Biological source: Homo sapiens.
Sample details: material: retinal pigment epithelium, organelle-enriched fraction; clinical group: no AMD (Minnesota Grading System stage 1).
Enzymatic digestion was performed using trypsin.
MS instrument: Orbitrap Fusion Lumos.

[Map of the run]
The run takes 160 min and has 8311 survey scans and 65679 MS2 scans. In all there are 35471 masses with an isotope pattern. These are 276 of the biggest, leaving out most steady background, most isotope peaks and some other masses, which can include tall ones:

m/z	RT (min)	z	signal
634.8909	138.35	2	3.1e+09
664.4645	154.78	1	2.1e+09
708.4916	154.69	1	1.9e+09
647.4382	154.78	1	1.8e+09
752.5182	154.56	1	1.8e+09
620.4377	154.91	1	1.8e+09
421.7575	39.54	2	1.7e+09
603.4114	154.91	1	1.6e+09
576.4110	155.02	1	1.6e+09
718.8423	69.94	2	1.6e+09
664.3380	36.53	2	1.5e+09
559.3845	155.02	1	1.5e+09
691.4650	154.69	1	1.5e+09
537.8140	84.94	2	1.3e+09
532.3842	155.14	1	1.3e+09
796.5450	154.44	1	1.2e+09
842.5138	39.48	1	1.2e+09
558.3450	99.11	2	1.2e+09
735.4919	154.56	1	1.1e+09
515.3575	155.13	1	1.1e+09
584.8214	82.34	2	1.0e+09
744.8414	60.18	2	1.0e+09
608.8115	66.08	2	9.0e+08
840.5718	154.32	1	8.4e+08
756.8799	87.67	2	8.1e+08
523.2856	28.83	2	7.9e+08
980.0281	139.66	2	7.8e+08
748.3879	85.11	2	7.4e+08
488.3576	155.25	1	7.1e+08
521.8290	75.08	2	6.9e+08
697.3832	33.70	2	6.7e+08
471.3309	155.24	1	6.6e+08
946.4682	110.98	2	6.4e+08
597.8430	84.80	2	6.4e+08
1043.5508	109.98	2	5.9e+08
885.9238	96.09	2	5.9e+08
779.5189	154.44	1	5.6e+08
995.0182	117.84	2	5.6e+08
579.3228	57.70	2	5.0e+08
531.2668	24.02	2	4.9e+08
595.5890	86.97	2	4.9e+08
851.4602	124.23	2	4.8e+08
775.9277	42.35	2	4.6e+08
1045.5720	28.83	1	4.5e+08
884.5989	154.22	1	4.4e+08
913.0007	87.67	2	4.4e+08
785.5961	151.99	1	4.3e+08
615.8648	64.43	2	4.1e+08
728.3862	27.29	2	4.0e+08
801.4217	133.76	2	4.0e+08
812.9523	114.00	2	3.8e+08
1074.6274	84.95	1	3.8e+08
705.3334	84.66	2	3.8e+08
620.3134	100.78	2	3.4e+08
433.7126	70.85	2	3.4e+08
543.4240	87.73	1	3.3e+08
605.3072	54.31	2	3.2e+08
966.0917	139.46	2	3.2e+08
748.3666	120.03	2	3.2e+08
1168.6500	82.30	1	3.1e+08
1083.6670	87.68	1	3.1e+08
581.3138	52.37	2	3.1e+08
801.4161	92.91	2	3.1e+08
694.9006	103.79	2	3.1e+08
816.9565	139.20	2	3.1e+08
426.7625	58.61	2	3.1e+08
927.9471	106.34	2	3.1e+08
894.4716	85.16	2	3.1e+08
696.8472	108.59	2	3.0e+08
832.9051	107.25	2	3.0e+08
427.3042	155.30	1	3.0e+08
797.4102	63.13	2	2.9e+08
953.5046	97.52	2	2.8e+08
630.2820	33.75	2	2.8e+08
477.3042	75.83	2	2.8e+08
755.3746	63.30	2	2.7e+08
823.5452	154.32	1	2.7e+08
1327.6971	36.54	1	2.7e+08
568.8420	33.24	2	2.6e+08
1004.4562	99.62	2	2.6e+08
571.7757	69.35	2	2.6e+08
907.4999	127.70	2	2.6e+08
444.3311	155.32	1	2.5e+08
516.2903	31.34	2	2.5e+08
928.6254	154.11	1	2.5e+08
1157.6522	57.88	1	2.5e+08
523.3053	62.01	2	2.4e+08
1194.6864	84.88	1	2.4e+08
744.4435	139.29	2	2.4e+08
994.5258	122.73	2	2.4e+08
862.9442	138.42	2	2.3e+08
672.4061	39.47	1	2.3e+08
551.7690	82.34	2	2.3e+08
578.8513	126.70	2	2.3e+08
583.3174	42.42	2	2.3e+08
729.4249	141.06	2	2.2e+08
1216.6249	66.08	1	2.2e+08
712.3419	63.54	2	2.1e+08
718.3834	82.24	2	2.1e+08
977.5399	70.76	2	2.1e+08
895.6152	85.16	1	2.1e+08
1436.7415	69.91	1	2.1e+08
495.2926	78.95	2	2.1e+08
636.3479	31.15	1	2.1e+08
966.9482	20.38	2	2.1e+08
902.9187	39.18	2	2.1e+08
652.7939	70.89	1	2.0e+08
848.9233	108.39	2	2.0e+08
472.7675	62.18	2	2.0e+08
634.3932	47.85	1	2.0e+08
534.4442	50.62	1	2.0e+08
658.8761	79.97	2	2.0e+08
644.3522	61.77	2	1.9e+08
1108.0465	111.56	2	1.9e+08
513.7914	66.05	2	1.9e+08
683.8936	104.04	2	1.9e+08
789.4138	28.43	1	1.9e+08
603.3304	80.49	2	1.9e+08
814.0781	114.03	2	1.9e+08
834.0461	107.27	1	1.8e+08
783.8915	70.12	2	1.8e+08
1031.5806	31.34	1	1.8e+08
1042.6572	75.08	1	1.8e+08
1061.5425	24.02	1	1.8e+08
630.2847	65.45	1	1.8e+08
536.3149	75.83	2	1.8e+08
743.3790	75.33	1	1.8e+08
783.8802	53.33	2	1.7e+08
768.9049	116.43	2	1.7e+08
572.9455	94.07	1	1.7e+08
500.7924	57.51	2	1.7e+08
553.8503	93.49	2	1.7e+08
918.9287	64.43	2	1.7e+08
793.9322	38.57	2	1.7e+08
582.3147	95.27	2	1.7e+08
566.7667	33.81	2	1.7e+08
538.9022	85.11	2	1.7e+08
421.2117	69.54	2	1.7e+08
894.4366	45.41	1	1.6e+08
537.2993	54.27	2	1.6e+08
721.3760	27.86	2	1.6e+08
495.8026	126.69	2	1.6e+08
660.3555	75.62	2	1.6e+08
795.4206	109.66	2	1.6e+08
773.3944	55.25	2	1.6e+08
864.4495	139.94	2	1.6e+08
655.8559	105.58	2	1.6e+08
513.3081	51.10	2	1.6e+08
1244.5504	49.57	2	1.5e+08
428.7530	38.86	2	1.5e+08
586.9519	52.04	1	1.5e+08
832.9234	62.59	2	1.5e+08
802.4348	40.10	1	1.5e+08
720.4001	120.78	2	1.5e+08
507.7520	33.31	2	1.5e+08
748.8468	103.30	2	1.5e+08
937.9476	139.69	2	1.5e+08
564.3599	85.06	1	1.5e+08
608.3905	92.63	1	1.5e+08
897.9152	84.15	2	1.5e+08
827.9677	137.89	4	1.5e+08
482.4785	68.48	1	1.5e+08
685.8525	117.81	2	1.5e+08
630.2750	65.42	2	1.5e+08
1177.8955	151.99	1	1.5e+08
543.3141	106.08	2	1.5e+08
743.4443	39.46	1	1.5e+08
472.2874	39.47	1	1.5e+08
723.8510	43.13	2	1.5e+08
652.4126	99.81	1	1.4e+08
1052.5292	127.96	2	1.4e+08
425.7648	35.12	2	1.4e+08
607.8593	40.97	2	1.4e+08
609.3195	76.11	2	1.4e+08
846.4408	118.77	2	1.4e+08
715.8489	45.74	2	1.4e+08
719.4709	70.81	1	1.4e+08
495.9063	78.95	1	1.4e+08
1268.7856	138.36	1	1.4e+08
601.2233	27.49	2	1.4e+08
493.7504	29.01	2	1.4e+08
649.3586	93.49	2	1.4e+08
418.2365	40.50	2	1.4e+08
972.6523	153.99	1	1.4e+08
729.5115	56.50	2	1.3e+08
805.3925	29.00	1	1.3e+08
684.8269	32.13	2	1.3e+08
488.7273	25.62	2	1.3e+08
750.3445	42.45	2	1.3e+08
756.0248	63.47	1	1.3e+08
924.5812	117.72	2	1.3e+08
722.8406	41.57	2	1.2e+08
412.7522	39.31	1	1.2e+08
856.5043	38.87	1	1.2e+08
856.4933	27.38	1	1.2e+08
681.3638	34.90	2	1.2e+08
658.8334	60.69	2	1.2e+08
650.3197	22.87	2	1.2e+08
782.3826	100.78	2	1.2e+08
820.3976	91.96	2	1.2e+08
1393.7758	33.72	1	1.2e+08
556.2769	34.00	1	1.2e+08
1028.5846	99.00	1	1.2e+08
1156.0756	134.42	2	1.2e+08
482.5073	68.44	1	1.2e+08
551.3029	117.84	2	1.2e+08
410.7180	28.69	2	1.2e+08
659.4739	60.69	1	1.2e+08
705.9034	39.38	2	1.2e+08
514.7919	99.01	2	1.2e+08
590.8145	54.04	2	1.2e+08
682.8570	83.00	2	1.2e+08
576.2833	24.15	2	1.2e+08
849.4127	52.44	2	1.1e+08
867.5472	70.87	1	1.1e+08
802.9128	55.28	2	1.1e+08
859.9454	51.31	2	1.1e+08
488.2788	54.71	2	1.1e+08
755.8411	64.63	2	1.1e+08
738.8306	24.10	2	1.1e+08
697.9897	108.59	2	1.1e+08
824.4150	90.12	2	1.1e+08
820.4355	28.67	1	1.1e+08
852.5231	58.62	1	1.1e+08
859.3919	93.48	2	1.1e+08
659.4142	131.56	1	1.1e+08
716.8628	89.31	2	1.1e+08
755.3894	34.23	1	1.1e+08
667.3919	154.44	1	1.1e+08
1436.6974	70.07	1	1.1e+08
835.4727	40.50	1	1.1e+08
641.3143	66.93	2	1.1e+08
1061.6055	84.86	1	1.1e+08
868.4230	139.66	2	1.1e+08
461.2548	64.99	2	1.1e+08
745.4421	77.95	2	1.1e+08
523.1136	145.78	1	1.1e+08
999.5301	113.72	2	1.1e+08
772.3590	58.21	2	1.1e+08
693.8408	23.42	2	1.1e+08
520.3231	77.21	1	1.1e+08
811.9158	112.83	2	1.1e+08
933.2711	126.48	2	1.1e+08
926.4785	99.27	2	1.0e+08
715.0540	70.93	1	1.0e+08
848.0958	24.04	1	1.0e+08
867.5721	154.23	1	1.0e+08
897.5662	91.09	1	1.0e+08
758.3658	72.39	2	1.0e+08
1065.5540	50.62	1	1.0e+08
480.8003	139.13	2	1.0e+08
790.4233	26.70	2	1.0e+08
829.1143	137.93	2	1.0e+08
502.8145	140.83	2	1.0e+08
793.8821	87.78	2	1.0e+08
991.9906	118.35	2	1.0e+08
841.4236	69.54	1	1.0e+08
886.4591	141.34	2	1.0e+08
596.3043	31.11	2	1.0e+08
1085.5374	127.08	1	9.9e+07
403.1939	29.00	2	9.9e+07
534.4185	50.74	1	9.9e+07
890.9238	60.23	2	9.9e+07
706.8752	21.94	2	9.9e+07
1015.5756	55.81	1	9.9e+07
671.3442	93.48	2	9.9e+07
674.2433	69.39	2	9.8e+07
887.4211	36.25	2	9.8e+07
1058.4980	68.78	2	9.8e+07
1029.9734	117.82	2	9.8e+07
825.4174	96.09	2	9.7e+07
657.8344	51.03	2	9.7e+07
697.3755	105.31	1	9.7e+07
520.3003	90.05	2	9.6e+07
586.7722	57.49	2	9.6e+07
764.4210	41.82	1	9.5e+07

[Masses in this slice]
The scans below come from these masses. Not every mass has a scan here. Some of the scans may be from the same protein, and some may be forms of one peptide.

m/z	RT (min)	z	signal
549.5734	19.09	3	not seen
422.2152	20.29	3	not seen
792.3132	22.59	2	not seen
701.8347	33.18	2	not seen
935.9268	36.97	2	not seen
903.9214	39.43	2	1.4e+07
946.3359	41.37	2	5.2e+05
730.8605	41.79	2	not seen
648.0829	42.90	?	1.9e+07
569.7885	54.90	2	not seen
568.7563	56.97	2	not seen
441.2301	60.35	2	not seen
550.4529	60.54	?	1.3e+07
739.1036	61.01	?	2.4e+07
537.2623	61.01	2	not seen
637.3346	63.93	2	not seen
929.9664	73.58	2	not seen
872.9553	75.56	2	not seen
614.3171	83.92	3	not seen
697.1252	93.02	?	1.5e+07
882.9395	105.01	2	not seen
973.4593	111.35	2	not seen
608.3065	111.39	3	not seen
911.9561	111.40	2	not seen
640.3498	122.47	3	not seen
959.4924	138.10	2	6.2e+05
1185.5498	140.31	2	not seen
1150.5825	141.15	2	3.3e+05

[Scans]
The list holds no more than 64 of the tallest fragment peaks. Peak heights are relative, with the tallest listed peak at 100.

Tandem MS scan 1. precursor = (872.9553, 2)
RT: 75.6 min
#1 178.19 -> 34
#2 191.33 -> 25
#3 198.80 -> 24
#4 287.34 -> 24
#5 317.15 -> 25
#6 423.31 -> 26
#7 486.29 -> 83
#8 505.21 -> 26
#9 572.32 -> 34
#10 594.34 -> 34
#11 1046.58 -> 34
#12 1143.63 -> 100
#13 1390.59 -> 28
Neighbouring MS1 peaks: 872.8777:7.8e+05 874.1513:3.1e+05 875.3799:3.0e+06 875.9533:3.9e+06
Interpreted peaks: y(5) = 594.34, y(11) = 1046.58, y(12) = 1143.63, y(12)²⁺ = 572.32
Match: MLPVC[+57.0215]PPGAGGLPPPQR as its M+1 isotope
Probability correct: 60%

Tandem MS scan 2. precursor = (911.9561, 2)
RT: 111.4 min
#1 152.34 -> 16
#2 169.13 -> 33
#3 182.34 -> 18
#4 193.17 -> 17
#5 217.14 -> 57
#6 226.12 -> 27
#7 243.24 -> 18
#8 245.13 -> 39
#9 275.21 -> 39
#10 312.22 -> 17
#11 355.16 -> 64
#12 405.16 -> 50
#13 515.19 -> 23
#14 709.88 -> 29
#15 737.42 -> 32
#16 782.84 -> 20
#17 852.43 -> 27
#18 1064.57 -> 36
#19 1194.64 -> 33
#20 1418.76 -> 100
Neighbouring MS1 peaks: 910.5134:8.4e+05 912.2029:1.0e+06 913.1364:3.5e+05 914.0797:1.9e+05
Interpreted peaks: y(2) = 275.21, y(6) = 737.42, y(12) = 1418.76, y(12)²⁺ = 709.88, b(2) = 245.13, b(3) = 405.16, a(2) = 217.14, int(PQ) = 226.12, int(PQE) = 355.16, int(C[+57.0215]PQE) = 515.19
Match: LMC[+57.0215]PQEIVDYIADKK
Probability correct: 90%

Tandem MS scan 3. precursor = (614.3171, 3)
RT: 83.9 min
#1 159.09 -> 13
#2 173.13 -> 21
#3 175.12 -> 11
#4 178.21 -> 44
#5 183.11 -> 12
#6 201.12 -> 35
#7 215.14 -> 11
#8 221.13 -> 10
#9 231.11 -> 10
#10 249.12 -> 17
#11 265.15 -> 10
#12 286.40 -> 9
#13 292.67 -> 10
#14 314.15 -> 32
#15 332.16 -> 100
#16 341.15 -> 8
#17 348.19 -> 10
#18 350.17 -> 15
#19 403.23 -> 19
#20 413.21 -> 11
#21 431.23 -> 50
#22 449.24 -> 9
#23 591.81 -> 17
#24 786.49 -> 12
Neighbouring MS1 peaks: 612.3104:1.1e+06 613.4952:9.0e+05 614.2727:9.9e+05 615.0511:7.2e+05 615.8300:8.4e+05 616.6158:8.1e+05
Interpreted peaks: none
Match: not identified

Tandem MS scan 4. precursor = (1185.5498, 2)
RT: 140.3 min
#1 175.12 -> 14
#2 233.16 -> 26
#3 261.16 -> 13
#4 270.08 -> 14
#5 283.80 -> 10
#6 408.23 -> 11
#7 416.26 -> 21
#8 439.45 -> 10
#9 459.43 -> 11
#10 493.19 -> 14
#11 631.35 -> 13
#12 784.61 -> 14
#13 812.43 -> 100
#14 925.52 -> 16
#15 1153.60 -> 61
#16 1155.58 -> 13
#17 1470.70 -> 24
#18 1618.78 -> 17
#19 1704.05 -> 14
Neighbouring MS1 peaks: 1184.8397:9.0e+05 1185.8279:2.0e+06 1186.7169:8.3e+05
Interpreted peaks: y(1) = 175.12, y(3) = 416.26, y(7) = 812.43, y(8) = 925.52, y(10) = 1153.60, y(13) = 1470.70, b(2) = 261.16, b(3) = 408.23, a(2) = 233.16, int(FETD) = 493.19
Match: FLFETDFSDDPMLPSPDQLR
Probability correct: 90%

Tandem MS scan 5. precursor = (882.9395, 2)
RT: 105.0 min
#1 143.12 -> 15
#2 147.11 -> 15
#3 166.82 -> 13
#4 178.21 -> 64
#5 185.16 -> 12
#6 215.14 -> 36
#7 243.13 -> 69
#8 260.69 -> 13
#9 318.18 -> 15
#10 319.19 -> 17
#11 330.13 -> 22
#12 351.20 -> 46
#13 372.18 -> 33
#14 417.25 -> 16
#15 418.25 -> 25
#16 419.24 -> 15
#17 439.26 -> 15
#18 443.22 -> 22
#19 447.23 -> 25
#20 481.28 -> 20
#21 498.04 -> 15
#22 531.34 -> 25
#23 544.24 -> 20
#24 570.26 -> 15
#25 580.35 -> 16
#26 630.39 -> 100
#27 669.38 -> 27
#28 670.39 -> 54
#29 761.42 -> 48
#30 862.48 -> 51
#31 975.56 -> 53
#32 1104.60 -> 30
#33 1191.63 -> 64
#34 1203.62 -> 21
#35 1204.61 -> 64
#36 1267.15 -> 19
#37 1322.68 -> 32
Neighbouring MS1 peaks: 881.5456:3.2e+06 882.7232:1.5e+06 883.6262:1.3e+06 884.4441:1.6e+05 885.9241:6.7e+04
Interpreted peaks: y(1) = 147.11, y(6) = 630.39, y(7) = 761.42, y(8) = 862.48, y(9) = 975.56, y(10) = 1104.60, y(11) = 1191.63, y(12) = 1322.68, b(2) = 243.13, b(3) = 372.18, b(4) = 443.22, a(2) = 215.14, int(EEA) = 330.13
Match: LEEAMSELTMPSSVLK
Probability correct: 99%

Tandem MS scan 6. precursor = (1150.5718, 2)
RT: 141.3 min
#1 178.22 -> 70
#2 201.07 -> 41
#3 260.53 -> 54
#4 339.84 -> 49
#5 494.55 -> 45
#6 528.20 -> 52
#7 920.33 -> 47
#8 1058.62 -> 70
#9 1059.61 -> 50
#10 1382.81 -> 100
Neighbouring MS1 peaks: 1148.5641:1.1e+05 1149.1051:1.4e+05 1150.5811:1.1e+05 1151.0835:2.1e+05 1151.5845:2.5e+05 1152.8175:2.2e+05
Interpreted peaks: y(10) = 1058.62, y(13) = 1382.81, b(4) = 528.20
Match: [-17.0265]-QTWEESSSPLNPTTSLSAIIR
Probability correct: 60%

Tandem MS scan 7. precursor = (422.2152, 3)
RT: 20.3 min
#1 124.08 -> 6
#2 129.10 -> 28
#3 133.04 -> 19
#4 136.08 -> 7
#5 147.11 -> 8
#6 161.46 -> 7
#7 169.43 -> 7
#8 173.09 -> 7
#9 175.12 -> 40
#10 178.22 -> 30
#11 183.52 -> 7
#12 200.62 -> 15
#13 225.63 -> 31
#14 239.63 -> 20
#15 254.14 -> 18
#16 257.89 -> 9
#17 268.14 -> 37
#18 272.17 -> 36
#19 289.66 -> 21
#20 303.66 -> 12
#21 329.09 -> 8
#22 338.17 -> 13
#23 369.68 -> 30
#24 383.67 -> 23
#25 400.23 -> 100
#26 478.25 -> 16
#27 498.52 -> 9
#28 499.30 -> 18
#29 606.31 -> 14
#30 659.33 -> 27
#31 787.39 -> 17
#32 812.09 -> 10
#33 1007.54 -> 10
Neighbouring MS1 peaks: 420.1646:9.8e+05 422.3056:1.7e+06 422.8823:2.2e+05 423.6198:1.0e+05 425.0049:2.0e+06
Interpreted peaks: y(1) = 175.12, y(3) = 400.23, y(3)²⁺ = 200.62, y(4) = 499.30, y(5) = 659.33, y(7) = 787.39, b(4) = 478.25, b(4)²⁺ = 239.63, b(5)²⁺ = 268.14, b(6) = 606.31, b(6)²⁺ = 303.66, b(7)²⁺ = 383.67, imm C(cam) = 133.04
Match: SRPHGAC[+57.0215]VPQR
Probability correct: 99%

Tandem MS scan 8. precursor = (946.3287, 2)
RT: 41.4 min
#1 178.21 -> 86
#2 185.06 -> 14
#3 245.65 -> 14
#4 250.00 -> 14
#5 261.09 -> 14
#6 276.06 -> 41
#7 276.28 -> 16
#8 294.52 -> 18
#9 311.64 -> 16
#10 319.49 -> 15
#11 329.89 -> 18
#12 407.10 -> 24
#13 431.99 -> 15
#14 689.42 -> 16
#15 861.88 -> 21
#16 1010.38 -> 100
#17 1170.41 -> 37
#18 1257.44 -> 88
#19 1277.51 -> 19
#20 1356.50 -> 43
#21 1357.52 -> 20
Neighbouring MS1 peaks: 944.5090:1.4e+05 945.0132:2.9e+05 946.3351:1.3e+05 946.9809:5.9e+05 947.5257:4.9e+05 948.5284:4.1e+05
Interpreted peaks: y(8) = 1010.38, y(9) = 1170.41, y(10) = 1257.44, y(11) = 1356.50, b(2) = 276.06, b(3) = 407.10, int(ME) = 261.09
Match: C[+57.0215]DMEVSC[+57.0215]PD[-18.0106]GYTC[+57.0215]C[+57.0215]R
Probability correct: 25%
Other candidates: C[+57.0215]DMEVSC[+57.0215]PDGYT[-18.0106]C[+57.0215]C[+57.0215]R (prob. 10%)

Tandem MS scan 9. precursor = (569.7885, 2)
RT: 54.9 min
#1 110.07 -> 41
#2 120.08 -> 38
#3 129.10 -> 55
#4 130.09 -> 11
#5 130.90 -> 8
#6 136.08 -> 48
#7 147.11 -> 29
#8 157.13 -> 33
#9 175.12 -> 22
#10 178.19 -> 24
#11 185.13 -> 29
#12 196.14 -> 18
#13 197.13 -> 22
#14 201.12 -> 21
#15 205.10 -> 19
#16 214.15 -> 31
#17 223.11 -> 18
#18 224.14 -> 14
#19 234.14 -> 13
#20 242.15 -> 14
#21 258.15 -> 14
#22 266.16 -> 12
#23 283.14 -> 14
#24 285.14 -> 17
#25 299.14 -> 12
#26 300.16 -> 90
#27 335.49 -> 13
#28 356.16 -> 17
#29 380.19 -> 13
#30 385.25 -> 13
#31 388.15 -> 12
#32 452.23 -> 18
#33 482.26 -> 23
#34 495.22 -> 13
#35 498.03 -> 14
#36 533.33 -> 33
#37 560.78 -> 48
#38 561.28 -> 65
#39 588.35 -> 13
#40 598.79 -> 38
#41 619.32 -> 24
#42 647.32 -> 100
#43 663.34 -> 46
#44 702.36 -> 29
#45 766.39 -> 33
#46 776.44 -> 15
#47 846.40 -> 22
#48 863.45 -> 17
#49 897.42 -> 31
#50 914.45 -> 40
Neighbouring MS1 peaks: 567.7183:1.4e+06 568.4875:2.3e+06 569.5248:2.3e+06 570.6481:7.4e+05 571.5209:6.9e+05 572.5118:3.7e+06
Interpreted peaks: y(1) = 147.11, y(2) = 234.14, y(4) = 482.26, y(5) = 619.32, y(6) = 766.39, y(7) = 897.42, b(2) = 242.15, y(1)-H2O = 129.10, y(1)-NH3 = 130.09, b(2)-H2O = 224.14, b(3)-NH3 = 356.16, a(2) = 214.15, parent-H2O²⁺ = 560.78, parent-NH3²⁺ = 561.28, imm H = 110.07, imm F = 120.08
Match: QLMFHFTSK
Probability correct: 99%
Another precursor seems to contribute: IADLPPANPDHIGGYR (3+, m/z 569.29): y(1) = 175.12, b(2) = 185.13, b(3) = 300.16, y(4) = 452.23, y(6) = 702.36, y(8) = 914.45

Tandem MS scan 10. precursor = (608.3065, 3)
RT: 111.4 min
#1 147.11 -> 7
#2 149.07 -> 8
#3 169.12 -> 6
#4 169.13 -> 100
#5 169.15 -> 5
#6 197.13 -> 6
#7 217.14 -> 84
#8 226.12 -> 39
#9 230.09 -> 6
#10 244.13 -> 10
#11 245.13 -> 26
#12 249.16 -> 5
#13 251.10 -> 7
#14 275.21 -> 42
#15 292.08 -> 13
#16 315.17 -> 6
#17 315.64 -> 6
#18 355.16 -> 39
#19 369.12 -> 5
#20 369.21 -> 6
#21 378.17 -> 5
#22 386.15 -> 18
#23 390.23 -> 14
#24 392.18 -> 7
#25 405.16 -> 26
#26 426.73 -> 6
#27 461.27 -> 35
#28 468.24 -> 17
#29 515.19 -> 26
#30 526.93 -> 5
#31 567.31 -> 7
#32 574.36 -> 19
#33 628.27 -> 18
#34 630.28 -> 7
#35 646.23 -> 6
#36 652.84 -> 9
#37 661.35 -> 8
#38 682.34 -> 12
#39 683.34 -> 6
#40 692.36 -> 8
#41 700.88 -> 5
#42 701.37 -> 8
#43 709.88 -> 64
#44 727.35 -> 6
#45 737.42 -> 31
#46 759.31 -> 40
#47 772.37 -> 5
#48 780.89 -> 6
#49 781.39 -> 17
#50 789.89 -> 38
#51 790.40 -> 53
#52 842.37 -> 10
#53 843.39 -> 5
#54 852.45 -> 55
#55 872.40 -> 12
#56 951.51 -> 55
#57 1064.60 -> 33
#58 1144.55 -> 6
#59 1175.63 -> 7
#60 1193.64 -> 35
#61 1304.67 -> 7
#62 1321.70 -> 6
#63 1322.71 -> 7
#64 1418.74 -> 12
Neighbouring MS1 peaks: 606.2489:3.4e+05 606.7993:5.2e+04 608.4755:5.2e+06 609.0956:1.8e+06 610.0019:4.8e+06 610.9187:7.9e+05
Same neutral mass as scan 2, at another charge and at about the same time. Shared peaks include scan 2's b(2), b(3), y(2), y(6), y(12) and y(12)²⁺.
Interpreted peaks: y(1) = 147.11, y(2) = 275.21, y(3) = 390.23, y(4) = 461.27, y(5) = 574.36, y(6) = 737.42, y(6)²⁺ = 369.21, y(7) = 852.45, y(7)²⁺ = 426.73, y(8) = 951.51, y(9) = 1064.60, y(10) = 1193.64, y(11) = 1321.70, y(11)²⁺ = 661.35, y(12) = 1418.74, y(12)²⁺ = 709.88, y(13)²⁺ = 789.89, y(13)³⁺ = 526.93, b(2) = 245.13, b(3) = 405.16, b(6) = 759.31, b(7) = 872.40, y(10)-H2O = 1175.63, y(11)-NH3 = 1304.67, y(11)-NH3²⁺ = 652.84, y(12)-H2O²⁺ = 700.88, y(13)-H2O²⁺ = 780.89, y(13)-NH3²⁺ = 781.39, a(2) = 217.14, int(PQ) = 226.12, int(DK) = 244.13, int(MC[+57.0215]) = 292.08, int(ADK) = 315.17, int(PQE) = 355.16, int(C[+57.0215]PQ) = 386.15, int(DYI) = 392.18, int(PQEI) = 468.24, int(C[+57.0215]PQE) = 515.19, int(PQEIV) = 567.31, int(PQEIVD) = 682.34, y(12)-H2O²⁺ 13C = 701.37, y(13)²⁺ 13C = 790.40, y(11) 13C = 1322.71
Match: LMC[+57.0215]PQEIVDYIADKK
Probability correct: 99%

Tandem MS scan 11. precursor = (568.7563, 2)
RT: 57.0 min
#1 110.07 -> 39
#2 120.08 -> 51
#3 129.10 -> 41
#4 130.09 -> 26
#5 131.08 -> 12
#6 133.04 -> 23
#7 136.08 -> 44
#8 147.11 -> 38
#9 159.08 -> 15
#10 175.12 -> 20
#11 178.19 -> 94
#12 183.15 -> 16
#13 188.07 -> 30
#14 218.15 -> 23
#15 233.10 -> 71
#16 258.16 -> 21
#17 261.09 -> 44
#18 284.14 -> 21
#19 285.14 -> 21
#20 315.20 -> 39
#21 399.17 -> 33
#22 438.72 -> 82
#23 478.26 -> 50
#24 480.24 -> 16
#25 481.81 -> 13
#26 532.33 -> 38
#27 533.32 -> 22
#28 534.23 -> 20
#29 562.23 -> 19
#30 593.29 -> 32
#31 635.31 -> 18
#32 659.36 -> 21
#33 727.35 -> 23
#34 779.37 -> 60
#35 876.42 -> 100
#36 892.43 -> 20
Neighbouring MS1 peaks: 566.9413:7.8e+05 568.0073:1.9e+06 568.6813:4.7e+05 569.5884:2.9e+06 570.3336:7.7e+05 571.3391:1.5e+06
Interpreted peaks: y(1) = 147.11, y(2) = 218.15, y(3) = 315.20, y(4) = 478.26, y(5) = 593.29, y(6) = 779.37, y(7) = 876.42, y(7)²⁺ = 438.72, b(2) = 261.09, y(1)-H2O = 129.10, y(1)-NH3 = 130.09, a(2) = 233.10, int(PWD) = 399.17, int(PWDY) = 562.23, imm Y = 136.08
Match: MEPWDYPAK
Probability correct: 99%

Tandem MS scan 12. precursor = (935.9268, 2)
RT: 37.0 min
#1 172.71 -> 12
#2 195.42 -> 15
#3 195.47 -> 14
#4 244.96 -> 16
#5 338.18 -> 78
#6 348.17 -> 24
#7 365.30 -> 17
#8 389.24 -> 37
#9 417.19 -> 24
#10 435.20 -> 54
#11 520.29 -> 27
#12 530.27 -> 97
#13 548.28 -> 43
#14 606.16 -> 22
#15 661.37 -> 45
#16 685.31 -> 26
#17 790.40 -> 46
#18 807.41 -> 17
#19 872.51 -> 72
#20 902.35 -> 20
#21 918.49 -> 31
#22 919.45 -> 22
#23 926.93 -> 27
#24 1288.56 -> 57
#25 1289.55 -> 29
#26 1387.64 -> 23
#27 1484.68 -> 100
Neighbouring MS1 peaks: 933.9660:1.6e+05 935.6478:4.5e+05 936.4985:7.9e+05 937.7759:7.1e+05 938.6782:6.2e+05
Interpreted peaks: y(2) = 338.18, y(5) = 685.31, y(12) = 1288.56, y(13) = 1387.64, y(14) = 1484.68, y(3)-H2O = 435.20, parent-H2O²⁺ = 926.93
Match: EEKPVGGLSSSDTMDYR
Probability correct: 90%

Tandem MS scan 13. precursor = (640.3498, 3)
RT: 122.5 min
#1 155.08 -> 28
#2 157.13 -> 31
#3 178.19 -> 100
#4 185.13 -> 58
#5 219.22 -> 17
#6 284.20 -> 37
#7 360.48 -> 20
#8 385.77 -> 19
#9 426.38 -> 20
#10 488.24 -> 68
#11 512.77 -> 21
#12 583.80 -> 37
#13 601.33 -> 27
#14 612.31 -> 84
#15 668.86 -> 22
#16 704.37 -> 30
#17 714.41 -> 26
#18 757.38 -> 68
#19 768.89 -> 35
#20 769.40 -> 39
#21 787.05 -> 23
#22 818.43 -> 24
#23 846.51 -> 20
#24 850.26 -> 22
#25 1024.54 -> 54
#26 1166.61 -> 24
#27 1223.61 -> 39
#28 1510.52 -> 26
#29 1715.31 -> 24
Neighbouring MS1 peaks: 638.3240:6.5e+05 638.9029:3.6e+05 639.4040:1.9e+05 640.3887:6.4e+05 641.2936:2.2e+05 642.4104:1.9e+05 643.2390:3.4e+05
Interpreted peaks: y(4) = 488.24, y(5) = 601.33, y(6) = 714.41, y(10) = 1166.61, y(10)²⁺ = 583.80, y(11) = 1223.61, y(11)²⁺ = 612.31, y(12)²⁺ = 668.86, y(13)²⁺ = 704.37, y(14)²⁺ = 768.89, y(15)²⁺ = 818.43, b(2) = 185.13, b(3) = 284.20, a(2) = 157.13, int(GP) = 155.08, y(14)²⁺ 13C = 769.40
Match: LAVVEALGPMSHLLPSER
Probability correct: 99%

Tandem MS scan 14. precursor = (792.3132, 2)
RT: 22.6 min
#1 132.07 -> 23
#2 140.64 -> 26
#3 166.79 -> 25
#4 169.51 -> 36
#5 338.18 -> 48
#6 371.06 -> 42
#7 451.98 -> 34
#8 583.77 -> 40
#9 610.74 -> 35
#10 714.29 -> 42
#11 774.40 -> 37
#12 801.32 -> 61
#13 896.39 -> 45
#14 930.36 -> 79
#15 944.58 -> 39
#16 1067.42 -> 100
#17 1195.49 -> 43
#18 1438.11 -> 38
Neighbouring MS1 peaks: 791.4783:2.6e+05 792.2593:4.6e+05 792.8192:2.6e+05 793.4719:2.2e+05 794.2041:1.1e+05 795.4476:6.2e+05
Interpreted peaks: y(2) = 338.18, y(5) = 714.29, y(6) = 801.32, y(7) = 930.36, y(8) = 1067.42, y(9) = 1195.49
Match: DAMAQHESSC[+57.0215]EYR
Probability correct: 99%

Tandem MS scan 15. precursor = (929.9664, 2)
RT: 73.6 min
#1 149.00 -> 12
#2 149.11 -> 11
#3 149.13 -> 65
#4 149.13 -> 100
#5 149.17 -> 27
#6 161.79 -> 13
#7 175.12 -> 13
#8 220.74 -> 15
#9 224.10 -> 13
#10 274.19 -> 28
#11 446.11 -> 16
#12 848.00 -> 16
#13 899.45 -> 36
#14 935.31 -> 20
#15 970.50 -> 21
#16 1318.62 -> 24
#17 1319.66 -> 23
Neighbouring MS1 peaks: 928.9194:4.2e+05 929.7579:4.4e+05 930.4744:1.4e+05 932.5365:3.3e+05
Interpreted peaks: y(1) = 175.12, y(2) = 274.19, y(9) = 899.45, y(10) = 970.50
Match: SIPSGVSGGFAGPGVAEDVR
Probability correct: 90%

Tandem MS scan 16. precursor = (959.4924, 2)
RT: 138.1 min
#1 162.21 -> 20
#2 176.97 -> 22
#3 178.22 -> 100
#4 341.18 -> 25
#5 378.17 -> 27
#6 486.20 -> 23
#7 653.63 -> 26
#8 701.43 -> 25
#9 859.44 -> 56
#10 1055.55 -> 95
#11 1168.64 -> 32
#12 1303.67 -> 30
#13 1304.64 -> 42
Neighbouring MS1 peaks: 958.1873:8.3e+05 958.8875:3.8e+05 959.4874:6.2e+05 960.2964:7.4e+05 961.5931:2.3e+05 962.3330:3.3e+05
Interpreted peaks: y(8) = 859.44, y(10) = 1055.55, y(11) = 1168.64, b(3) = 378.17, int(PMDAA) = 486.20
Match: VDYIMQLPVPMDAALNK
Probability correct: 90%

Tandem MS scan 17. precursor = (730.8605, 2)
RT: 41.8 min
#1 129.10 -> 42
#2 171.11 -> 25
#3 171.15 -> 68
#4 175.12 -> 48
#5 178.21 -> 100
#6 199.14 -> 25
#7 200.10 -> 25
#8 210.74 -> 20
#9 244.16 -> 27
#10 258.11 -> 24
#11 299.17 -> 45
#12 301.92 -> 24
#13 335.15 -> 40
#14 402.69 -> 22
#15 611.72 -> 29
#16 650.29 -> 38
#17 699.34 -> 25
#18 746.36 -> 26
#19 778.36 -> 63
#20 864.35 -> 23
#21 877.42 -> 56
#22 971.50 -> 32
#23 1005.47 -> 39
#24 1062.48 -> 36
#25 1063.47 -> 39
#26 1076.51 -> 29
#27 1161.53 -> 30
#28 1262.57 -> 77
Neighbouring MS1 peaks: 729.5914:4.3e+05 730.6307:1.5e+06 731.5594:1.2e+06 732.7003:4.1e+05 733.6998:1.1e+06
Interpreted peaks: y(1) = 175.12, y(2) = 335.15, y(5) = 650.29, y(6) = 778.36, y(7) = 877.42, y(8) = 1005.47, y(9) = 1076.51, y(11) = 1262.57, b(2) = 199.14, a(2) = 171.15, int(AQ) = 200.10, int(GEA) = 258.11, int(AQV) = 299.17
Match: VVGEAQVQSLDC[+57.0215]R
Probability correct: 99%

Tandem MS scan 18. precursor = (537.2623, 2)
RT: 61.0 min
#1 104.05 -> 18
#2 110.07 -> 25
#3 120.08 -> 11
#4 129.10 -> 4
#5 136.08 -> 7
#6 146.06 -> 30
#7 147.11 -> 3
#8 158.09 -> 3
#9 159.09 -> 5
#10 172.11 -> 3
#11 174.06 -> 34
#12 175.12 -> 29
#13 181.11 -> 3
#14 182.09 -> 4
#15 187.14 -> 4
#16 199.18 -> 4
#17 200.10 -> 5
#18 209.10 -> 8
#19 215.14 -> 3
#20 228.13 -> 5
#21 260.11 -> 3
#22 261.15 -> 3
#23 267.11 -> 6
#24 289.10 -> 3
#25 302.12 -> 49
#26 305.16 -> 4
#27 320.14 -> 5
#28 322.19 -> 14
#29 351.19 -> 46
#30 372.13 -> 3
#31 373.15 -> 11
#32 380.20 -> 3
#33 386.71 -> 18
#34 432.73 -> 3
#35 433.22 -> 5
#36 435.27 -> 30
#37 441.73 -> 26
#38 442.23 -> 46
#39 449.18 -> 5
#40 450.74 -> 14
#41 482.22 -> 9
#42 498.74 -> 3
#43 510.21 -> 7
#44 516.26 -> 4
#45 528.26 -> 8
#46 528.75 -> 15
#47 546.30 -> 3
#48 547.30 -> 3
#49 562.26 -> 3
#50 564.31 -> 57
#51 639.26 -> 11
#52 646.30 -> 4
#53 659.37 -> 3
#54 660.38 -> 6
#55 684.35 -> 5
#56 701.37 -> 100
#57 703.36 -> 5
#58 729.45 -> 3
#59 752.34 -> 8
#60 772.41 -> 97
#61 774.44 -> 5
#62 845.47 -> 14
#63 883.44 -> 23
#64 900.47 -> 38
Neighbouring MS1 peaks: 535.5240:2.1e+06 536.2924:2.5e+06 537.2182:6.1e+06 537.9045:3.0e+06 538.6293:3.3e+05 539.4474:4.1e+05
Interpreted peaks: y(1) = 175.12, y(2) = 322.19, y(3) = 435.27, y(4) = 564.31, y(5) = 701.37, y(5)²⁺ = 351.19, y(6) = 772.41, y(6)²⁺ = 386.71, y(7) = 900.47, y(7)²⁺ = 450.74, b(1) = 174.06, b(2) = 302.12, b(3) = 373.15, b(4) = 510.21, b(5) = 639.26, b(6) = 752.34, y(1)-NH3 = 158.09, y(2)-NH3 = 305.16, y(4)-H2O = 546.30, y(5)-NH3 = 684.35, y(7)-NH3 = 883.44, y(7)-H2O²⁺ = 441.73, y(7)-NH3²⁺ = 442.23, a(1) = 146.06, a(4) = 482.22, parent-H2O²⁺ = 528.26, parent-NH3²⁺ = 528.75, int(QA-CO) = 172.11, int(AH-CO) = 181.11, int(QA) = 200.10, int(AH) = 209.10, int(HE) = 267.11, int(HEL) = 380.20, imm M = 104.05, imm H = 110.07, imm F = 120.08
Match: [+42.0106]-MQAHELFR
Probability correct: 99%

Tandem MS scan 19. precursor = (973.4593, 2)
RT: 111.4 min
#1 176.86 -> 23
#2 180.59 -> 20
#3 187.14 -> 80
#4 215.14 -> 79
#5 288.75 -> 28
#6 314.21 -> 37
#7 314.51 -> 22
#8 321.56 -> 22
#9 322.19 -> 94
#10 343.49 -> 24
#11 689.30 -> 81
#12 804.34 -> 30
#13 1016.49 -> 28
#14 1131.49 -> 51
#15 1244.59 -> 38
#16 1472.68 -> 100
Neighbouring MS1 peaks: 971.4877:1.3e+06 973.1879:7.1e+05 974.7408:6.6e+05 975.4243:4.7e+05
Interpreted peaks: y(2) = 322.19, y(5) = 689.30, y(6) = 804.34, y(8) = 1016.49, y(9) = 1131.49, y(10) = 1244.59, y(12) = 1472.68, b(2) = 215.14, b(3) = 314.21, a(2) = 187.14
Match: TIVC[+57.0215]PMIDVIDHDDFR
Probability correct: 99%

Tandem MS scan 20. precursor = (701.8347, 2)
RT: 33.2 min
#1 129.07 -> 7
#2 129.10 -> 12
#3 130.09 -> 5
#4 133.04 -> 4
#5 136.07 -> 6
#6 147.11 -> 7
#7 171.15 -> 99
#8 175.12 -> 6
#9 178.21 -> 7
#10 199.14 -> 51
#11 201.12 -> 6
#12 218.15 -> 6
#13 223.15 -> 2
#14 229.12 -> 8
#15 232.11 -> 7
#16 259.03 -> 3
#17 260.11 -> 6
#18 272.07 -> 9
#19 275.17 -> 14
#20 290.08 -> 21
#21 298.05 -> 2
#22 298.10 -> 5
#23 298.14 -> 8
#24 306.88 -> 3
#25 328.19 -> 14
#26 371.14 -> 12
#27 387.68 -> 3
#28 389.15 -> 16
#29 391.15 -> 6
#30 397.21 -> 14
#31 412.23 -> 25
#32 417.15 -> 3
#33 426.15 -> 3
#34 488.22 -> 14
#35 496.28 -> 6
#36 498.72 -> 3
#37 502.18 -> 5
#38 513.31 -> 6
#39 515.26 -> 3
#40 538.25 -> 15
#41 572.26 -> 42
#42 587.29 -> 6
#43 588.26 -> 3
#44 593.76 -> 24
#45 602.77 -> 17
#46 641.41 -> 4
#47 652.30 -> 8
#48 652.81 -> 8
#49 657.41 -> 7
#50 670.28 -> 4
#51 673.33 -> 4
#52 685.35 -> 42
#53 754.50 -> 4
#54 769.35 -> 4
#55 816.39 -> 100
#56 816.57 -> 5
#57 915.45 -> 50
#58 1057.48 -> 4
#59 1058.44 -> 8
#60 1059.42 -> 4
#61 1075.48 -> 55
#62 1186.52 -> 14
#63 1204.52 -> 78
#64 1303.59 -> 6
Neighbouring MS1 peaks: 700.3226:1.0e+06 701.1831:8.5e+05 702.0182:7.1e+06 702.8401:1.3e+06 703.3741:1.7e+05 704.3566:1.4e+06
Interpreted peaks: y(1) = 147.11, y(2) = 218.15, y(3) = 275.17, y(4) = 412.23, y(5) = 572.26, y(6) = 685.35, y(7) = 816.39, y(8) = 915.45, y(9) = 1075.48, y(9)²⁺ = 538.25, y(10) = 1204.52, y(10)²⁺ = 602.77, y(11) = 1303.59, y(11)²⁺ = 652.30, b(2) = 199.14, b(3) = 328.19, b(4) = 488.22, b(5) = 587.29, y(1)-H2O = 129.10, y(1)-NH3 = 130.09, y(2)-NH3 = 201.12, y(10)-H2O = 1186.52, y(10)-H2O²⁺ = 593.76, a(2) = 171.15, int(GA) = 129.07, int(VE) = 229.12, int(C[+57.0215]V-CO) = 232.11, int(C[+57.0215]V) = 260.11, int(EC[+57.0215]-H2O) = 272.07, int(EC[+57.0215]) = 290.08, int(C[+57.0215]H) = 298.10, int(VEC[+57.0215]-H2O) = 371.14, int(VEC[+57.0215]) = 389.15, int(C[+57.0215]VM) = 391.15, int(C[+57.0215]HGA) = 426.15, imm C(cam) = 133.04, y(11)²⁺ 13C = 652.81
Match: VVEC[+57.0215]VMLC[+57.0215]HGAK
Probability correct: 99%

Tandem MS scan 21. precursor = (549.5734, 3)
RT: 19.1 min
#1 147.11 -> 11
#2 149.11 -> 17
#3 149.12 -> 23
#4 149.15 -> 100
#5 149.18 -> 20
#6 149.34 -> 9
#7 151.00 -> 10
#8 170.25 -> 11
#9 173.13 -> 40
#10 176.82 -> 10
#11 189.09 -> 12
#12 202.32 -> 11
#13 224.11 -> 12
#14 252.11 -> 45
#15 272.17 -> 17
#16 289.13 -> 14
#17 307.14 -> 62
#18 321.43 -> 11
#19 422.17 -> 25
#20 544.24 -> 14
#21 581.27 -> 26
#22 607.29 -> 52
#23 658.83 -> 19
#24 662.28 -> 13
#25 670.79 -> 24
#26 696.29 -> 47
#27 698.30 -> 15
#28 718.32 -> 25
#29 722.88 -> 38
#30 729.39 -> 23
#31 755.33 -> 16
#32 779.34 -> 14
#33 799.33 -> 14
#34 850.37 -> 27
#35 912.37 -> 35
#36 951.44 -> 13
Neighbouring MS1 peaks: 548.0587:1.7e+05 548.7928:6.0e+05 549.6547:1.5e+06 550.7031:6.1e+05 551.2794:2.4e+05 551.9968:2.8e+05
Interpreted peaks: y(1) = 147.11, y(2) = 307.14, y(3) = 422.17, y(5) = 607.29, y(7) = 850.37, y(12)²⁺ = 698.30, y(13)²⁺ = 755.33, b(2) = 252.11, b(5) = 581.27, b(6) = 696.29, b(8) = 912.37, b(12)²⁺ = 670.79, y(2)-H2O = 289.13, y(6)-NH3 = 718.32, a(2) = 224.11
Match: HNSLEDTDQGKN[+0.9840]C[+57.0215]K
Probability correct: 99%

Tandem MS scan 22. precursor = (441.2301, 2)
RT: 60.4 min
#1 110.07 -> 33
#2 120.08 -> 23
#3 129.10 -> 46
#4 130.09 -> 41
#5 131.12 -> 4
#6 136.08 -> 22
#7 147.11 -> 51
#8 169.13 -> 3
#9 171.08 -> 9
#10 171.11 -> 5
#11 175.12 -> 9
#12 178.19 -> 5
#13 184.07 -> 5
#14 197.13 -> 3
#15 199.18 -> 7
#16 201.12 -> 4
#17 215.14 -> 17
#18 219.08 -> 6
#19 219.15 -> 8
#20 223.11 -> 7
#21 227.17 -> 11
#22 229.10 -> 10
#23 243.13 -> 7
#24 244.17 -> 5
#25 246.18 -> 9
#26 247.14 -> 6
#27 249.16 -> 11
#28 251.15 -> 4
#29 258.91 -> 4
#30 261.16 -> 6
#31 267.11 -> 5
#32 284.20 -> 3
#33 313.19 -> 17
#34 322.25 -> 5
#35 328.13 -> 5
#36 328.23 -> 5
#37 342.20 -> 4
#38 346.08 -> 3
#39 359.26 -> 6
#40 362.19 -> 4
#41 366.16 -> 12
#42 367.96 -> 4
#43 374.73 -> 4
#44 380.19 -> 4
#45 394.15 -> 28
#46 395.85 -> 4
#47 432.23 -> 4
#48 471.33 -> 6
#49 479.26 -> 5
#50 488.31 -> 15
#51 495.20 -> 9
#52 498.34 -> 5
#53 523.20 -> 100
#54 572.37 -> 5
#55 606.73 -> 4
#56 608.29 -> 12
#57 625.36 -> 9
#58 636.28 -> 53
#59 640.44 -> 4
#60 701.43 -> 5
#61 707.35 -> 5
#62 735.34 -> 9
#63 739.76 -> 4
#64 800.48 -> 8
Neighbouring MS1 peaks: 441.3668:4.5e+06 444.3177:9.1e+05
Interpreted peaks: y(1) = 147.11, y(2) = 246.18, y(3) = 359.26, y(4) = 488.31, y(5) = 625.36, y(5)²⁺ = 313.19, b(3) = 394.15, b(4) = 523.20, b(5) = 636.28, b(6) = 735.34, y(1)-H2O = 129.10, y(1)-NH3 = 130.09, a(2) = 229.10, a(3) = 366.16, a(4) = 495.20, a(5) = 608.29, a(6) = 707.35, int(EL-CO) = 215.14, int(EL) = 243.13, int(LH) = 251.15, int(HE) = 267.11, int(ELV) = 342.20, int(LHE) = 380.19, int(HELV) = 479.26, imm H = 110.07
Match: C[+39.9949]LHELVK
Probability correct: 75%

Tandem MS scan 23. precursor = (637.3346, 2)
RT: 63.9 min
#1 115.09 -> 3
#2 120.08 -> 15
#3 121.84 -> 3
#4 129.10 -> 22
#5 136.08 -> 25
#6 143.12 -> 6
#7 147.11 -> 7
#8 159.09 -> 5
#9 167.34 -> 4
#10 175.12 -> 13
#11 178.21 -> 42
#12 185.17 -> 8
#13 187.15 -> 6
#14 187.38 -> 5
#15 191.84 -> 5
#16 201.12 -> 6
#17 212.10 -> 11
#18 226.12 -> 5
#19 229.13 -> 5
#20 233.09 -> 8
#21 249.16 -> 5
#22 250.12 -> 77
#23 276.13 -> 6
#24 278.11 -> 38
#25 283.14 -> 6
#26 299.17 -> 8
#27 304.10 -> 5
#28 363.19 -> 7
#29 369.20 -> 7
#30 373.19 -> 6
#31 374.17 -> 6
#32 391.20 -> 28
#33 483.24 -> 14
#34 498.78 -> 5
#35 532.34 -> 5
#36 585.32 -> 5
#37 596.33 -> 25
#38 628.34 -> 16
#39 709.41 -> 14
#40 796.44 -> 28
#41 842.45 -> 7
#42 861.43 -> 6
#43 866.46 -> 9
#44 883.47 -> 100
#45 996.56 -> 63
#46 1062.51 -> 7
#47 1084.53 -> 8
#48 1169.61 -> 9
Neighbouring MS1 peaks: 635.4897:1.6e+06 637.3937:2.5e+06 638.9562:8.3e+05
Interpreted peaks: y(1) = 175.12, y(3) = 369.20, y(4) = 483.24, y(5) = 596.33, y(6) = 709.41, y(7) = 796.44, y(8) = 883.47, y(9) = 996.56, y(9)²⁺ = 498.78, b(2) = 278.11, b(3) = 391.20, y(8)-NH3 = 866.46, b(3)-H2O = 373.19, b(3)-NH3 = 374.17, a(2) = 250.12, parent-H2O²⁺ = 628.34, int(LS) = 201.12, imm Y = 136.08
Match: NYLSSILNHGR
Probability correct: 99%

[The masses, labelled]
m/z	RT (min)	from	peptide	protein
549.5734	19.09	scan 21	HNSLEDTDQGKN[+0.9840]C[+57.0215]K	KCTD4
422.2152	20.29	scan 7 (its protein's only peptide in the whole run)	SRPHGAC[+57.0215]VPQR	LTBP3 (rests on one peptide)
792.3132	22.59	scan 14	DAMAQHESSC[+57.0215]EYR	PLCE1
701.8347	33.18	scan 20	VVEC[+57.0215]VMLC[+57.0215]HGAK	ACSL1
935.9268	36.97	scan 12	EEKPVGGLSSSDTMDYR	PLCE1
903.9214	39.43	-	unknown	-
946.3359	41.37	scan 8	C[+57.0215]DMEVSC[+57.0215]PD[-18.0106]GYTC[+57.0215]C[+57.0215]R (only a guess)	GRN, if the peptide is right
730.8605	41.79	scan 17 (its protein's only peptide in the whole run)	VVGEAQVQSLDC[+57.0215]R	IRF9 (rests on one peptide)
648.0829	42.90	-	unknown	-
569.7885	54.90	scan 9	QLMFHFTSK	MT-CO3
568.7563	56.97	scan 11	MEPWDYPAK	MRPS34
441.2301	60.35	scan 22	C[+39.9949]LHELVK (uncertain)	ALG1 (or a close relative), if the peptide is right
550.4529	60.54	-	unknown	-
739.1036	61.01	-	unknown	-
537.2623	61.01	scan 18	[+42.0106]-MQAHELFR	ACSL1
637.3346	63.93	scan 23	NYLSSILNHGR	TTC7A
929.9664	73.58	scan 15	SIPSGVSGGFAGPGVAEDVR	MTCL1
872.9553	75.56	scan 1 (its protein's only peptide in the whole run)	MLPVC[+57.0215]PPGAGGLPPPQR as its M+1 isotope (uncertain)	ABCA1, if the peptide is right (rests on one peptide)
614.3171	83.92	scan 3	unknown	-
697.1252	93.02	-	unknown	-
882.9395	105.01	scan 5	LEEAMSELTMPSSVLK	TTC7A
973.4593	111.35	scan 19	TIVC[+57.0215]PMIDVIDHDDFR	GALNT10
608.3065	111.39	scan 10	LMC[+57.0215]PQEIVDYIADKK	NDUFAB1
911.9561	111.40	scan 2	LMC[+57.0215]PQEIVDYIADKK	NDUFAB1
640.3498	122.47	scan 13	LAVVEALGPMSHLLPSER	MROH1
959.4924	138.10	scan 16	VDYIMQLPVPMDAALNK	USP5
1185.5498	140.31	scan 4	FLFETDFSDDPMLPSPDQLR	PLCE1
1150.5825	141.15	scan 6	[-17.0265]-QTWEESSSPLNPTTSLSAIIR (uncertain)	PLCE1, if the peptide is right

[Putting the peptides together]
- Scans 4, 12 and 14: 3 peptides of 1-phosphatidylinositol 4,5-bisphosphate phosphodiesterase epsilon-1 (PLCE1, Q9P212). These scans cover residues 676-688, 1513-1532 and 2285-2301 of its 2302 residues. Scan 6 may belong here too.
- Scans 5 and 23: 2 peptides of Tetratricopeptide repeat protein 7A (TTC7A, Q9ULT0). These scans cover residues 104-114 and 685-700 of its 858 residues.
- Scans 18 and 20: 2 peptides of Long-chain-fatty-acid--CoA ligase 1 (ACSL1, P33121). These scans cover residues 1-8 and 329-340 of its 698 residues.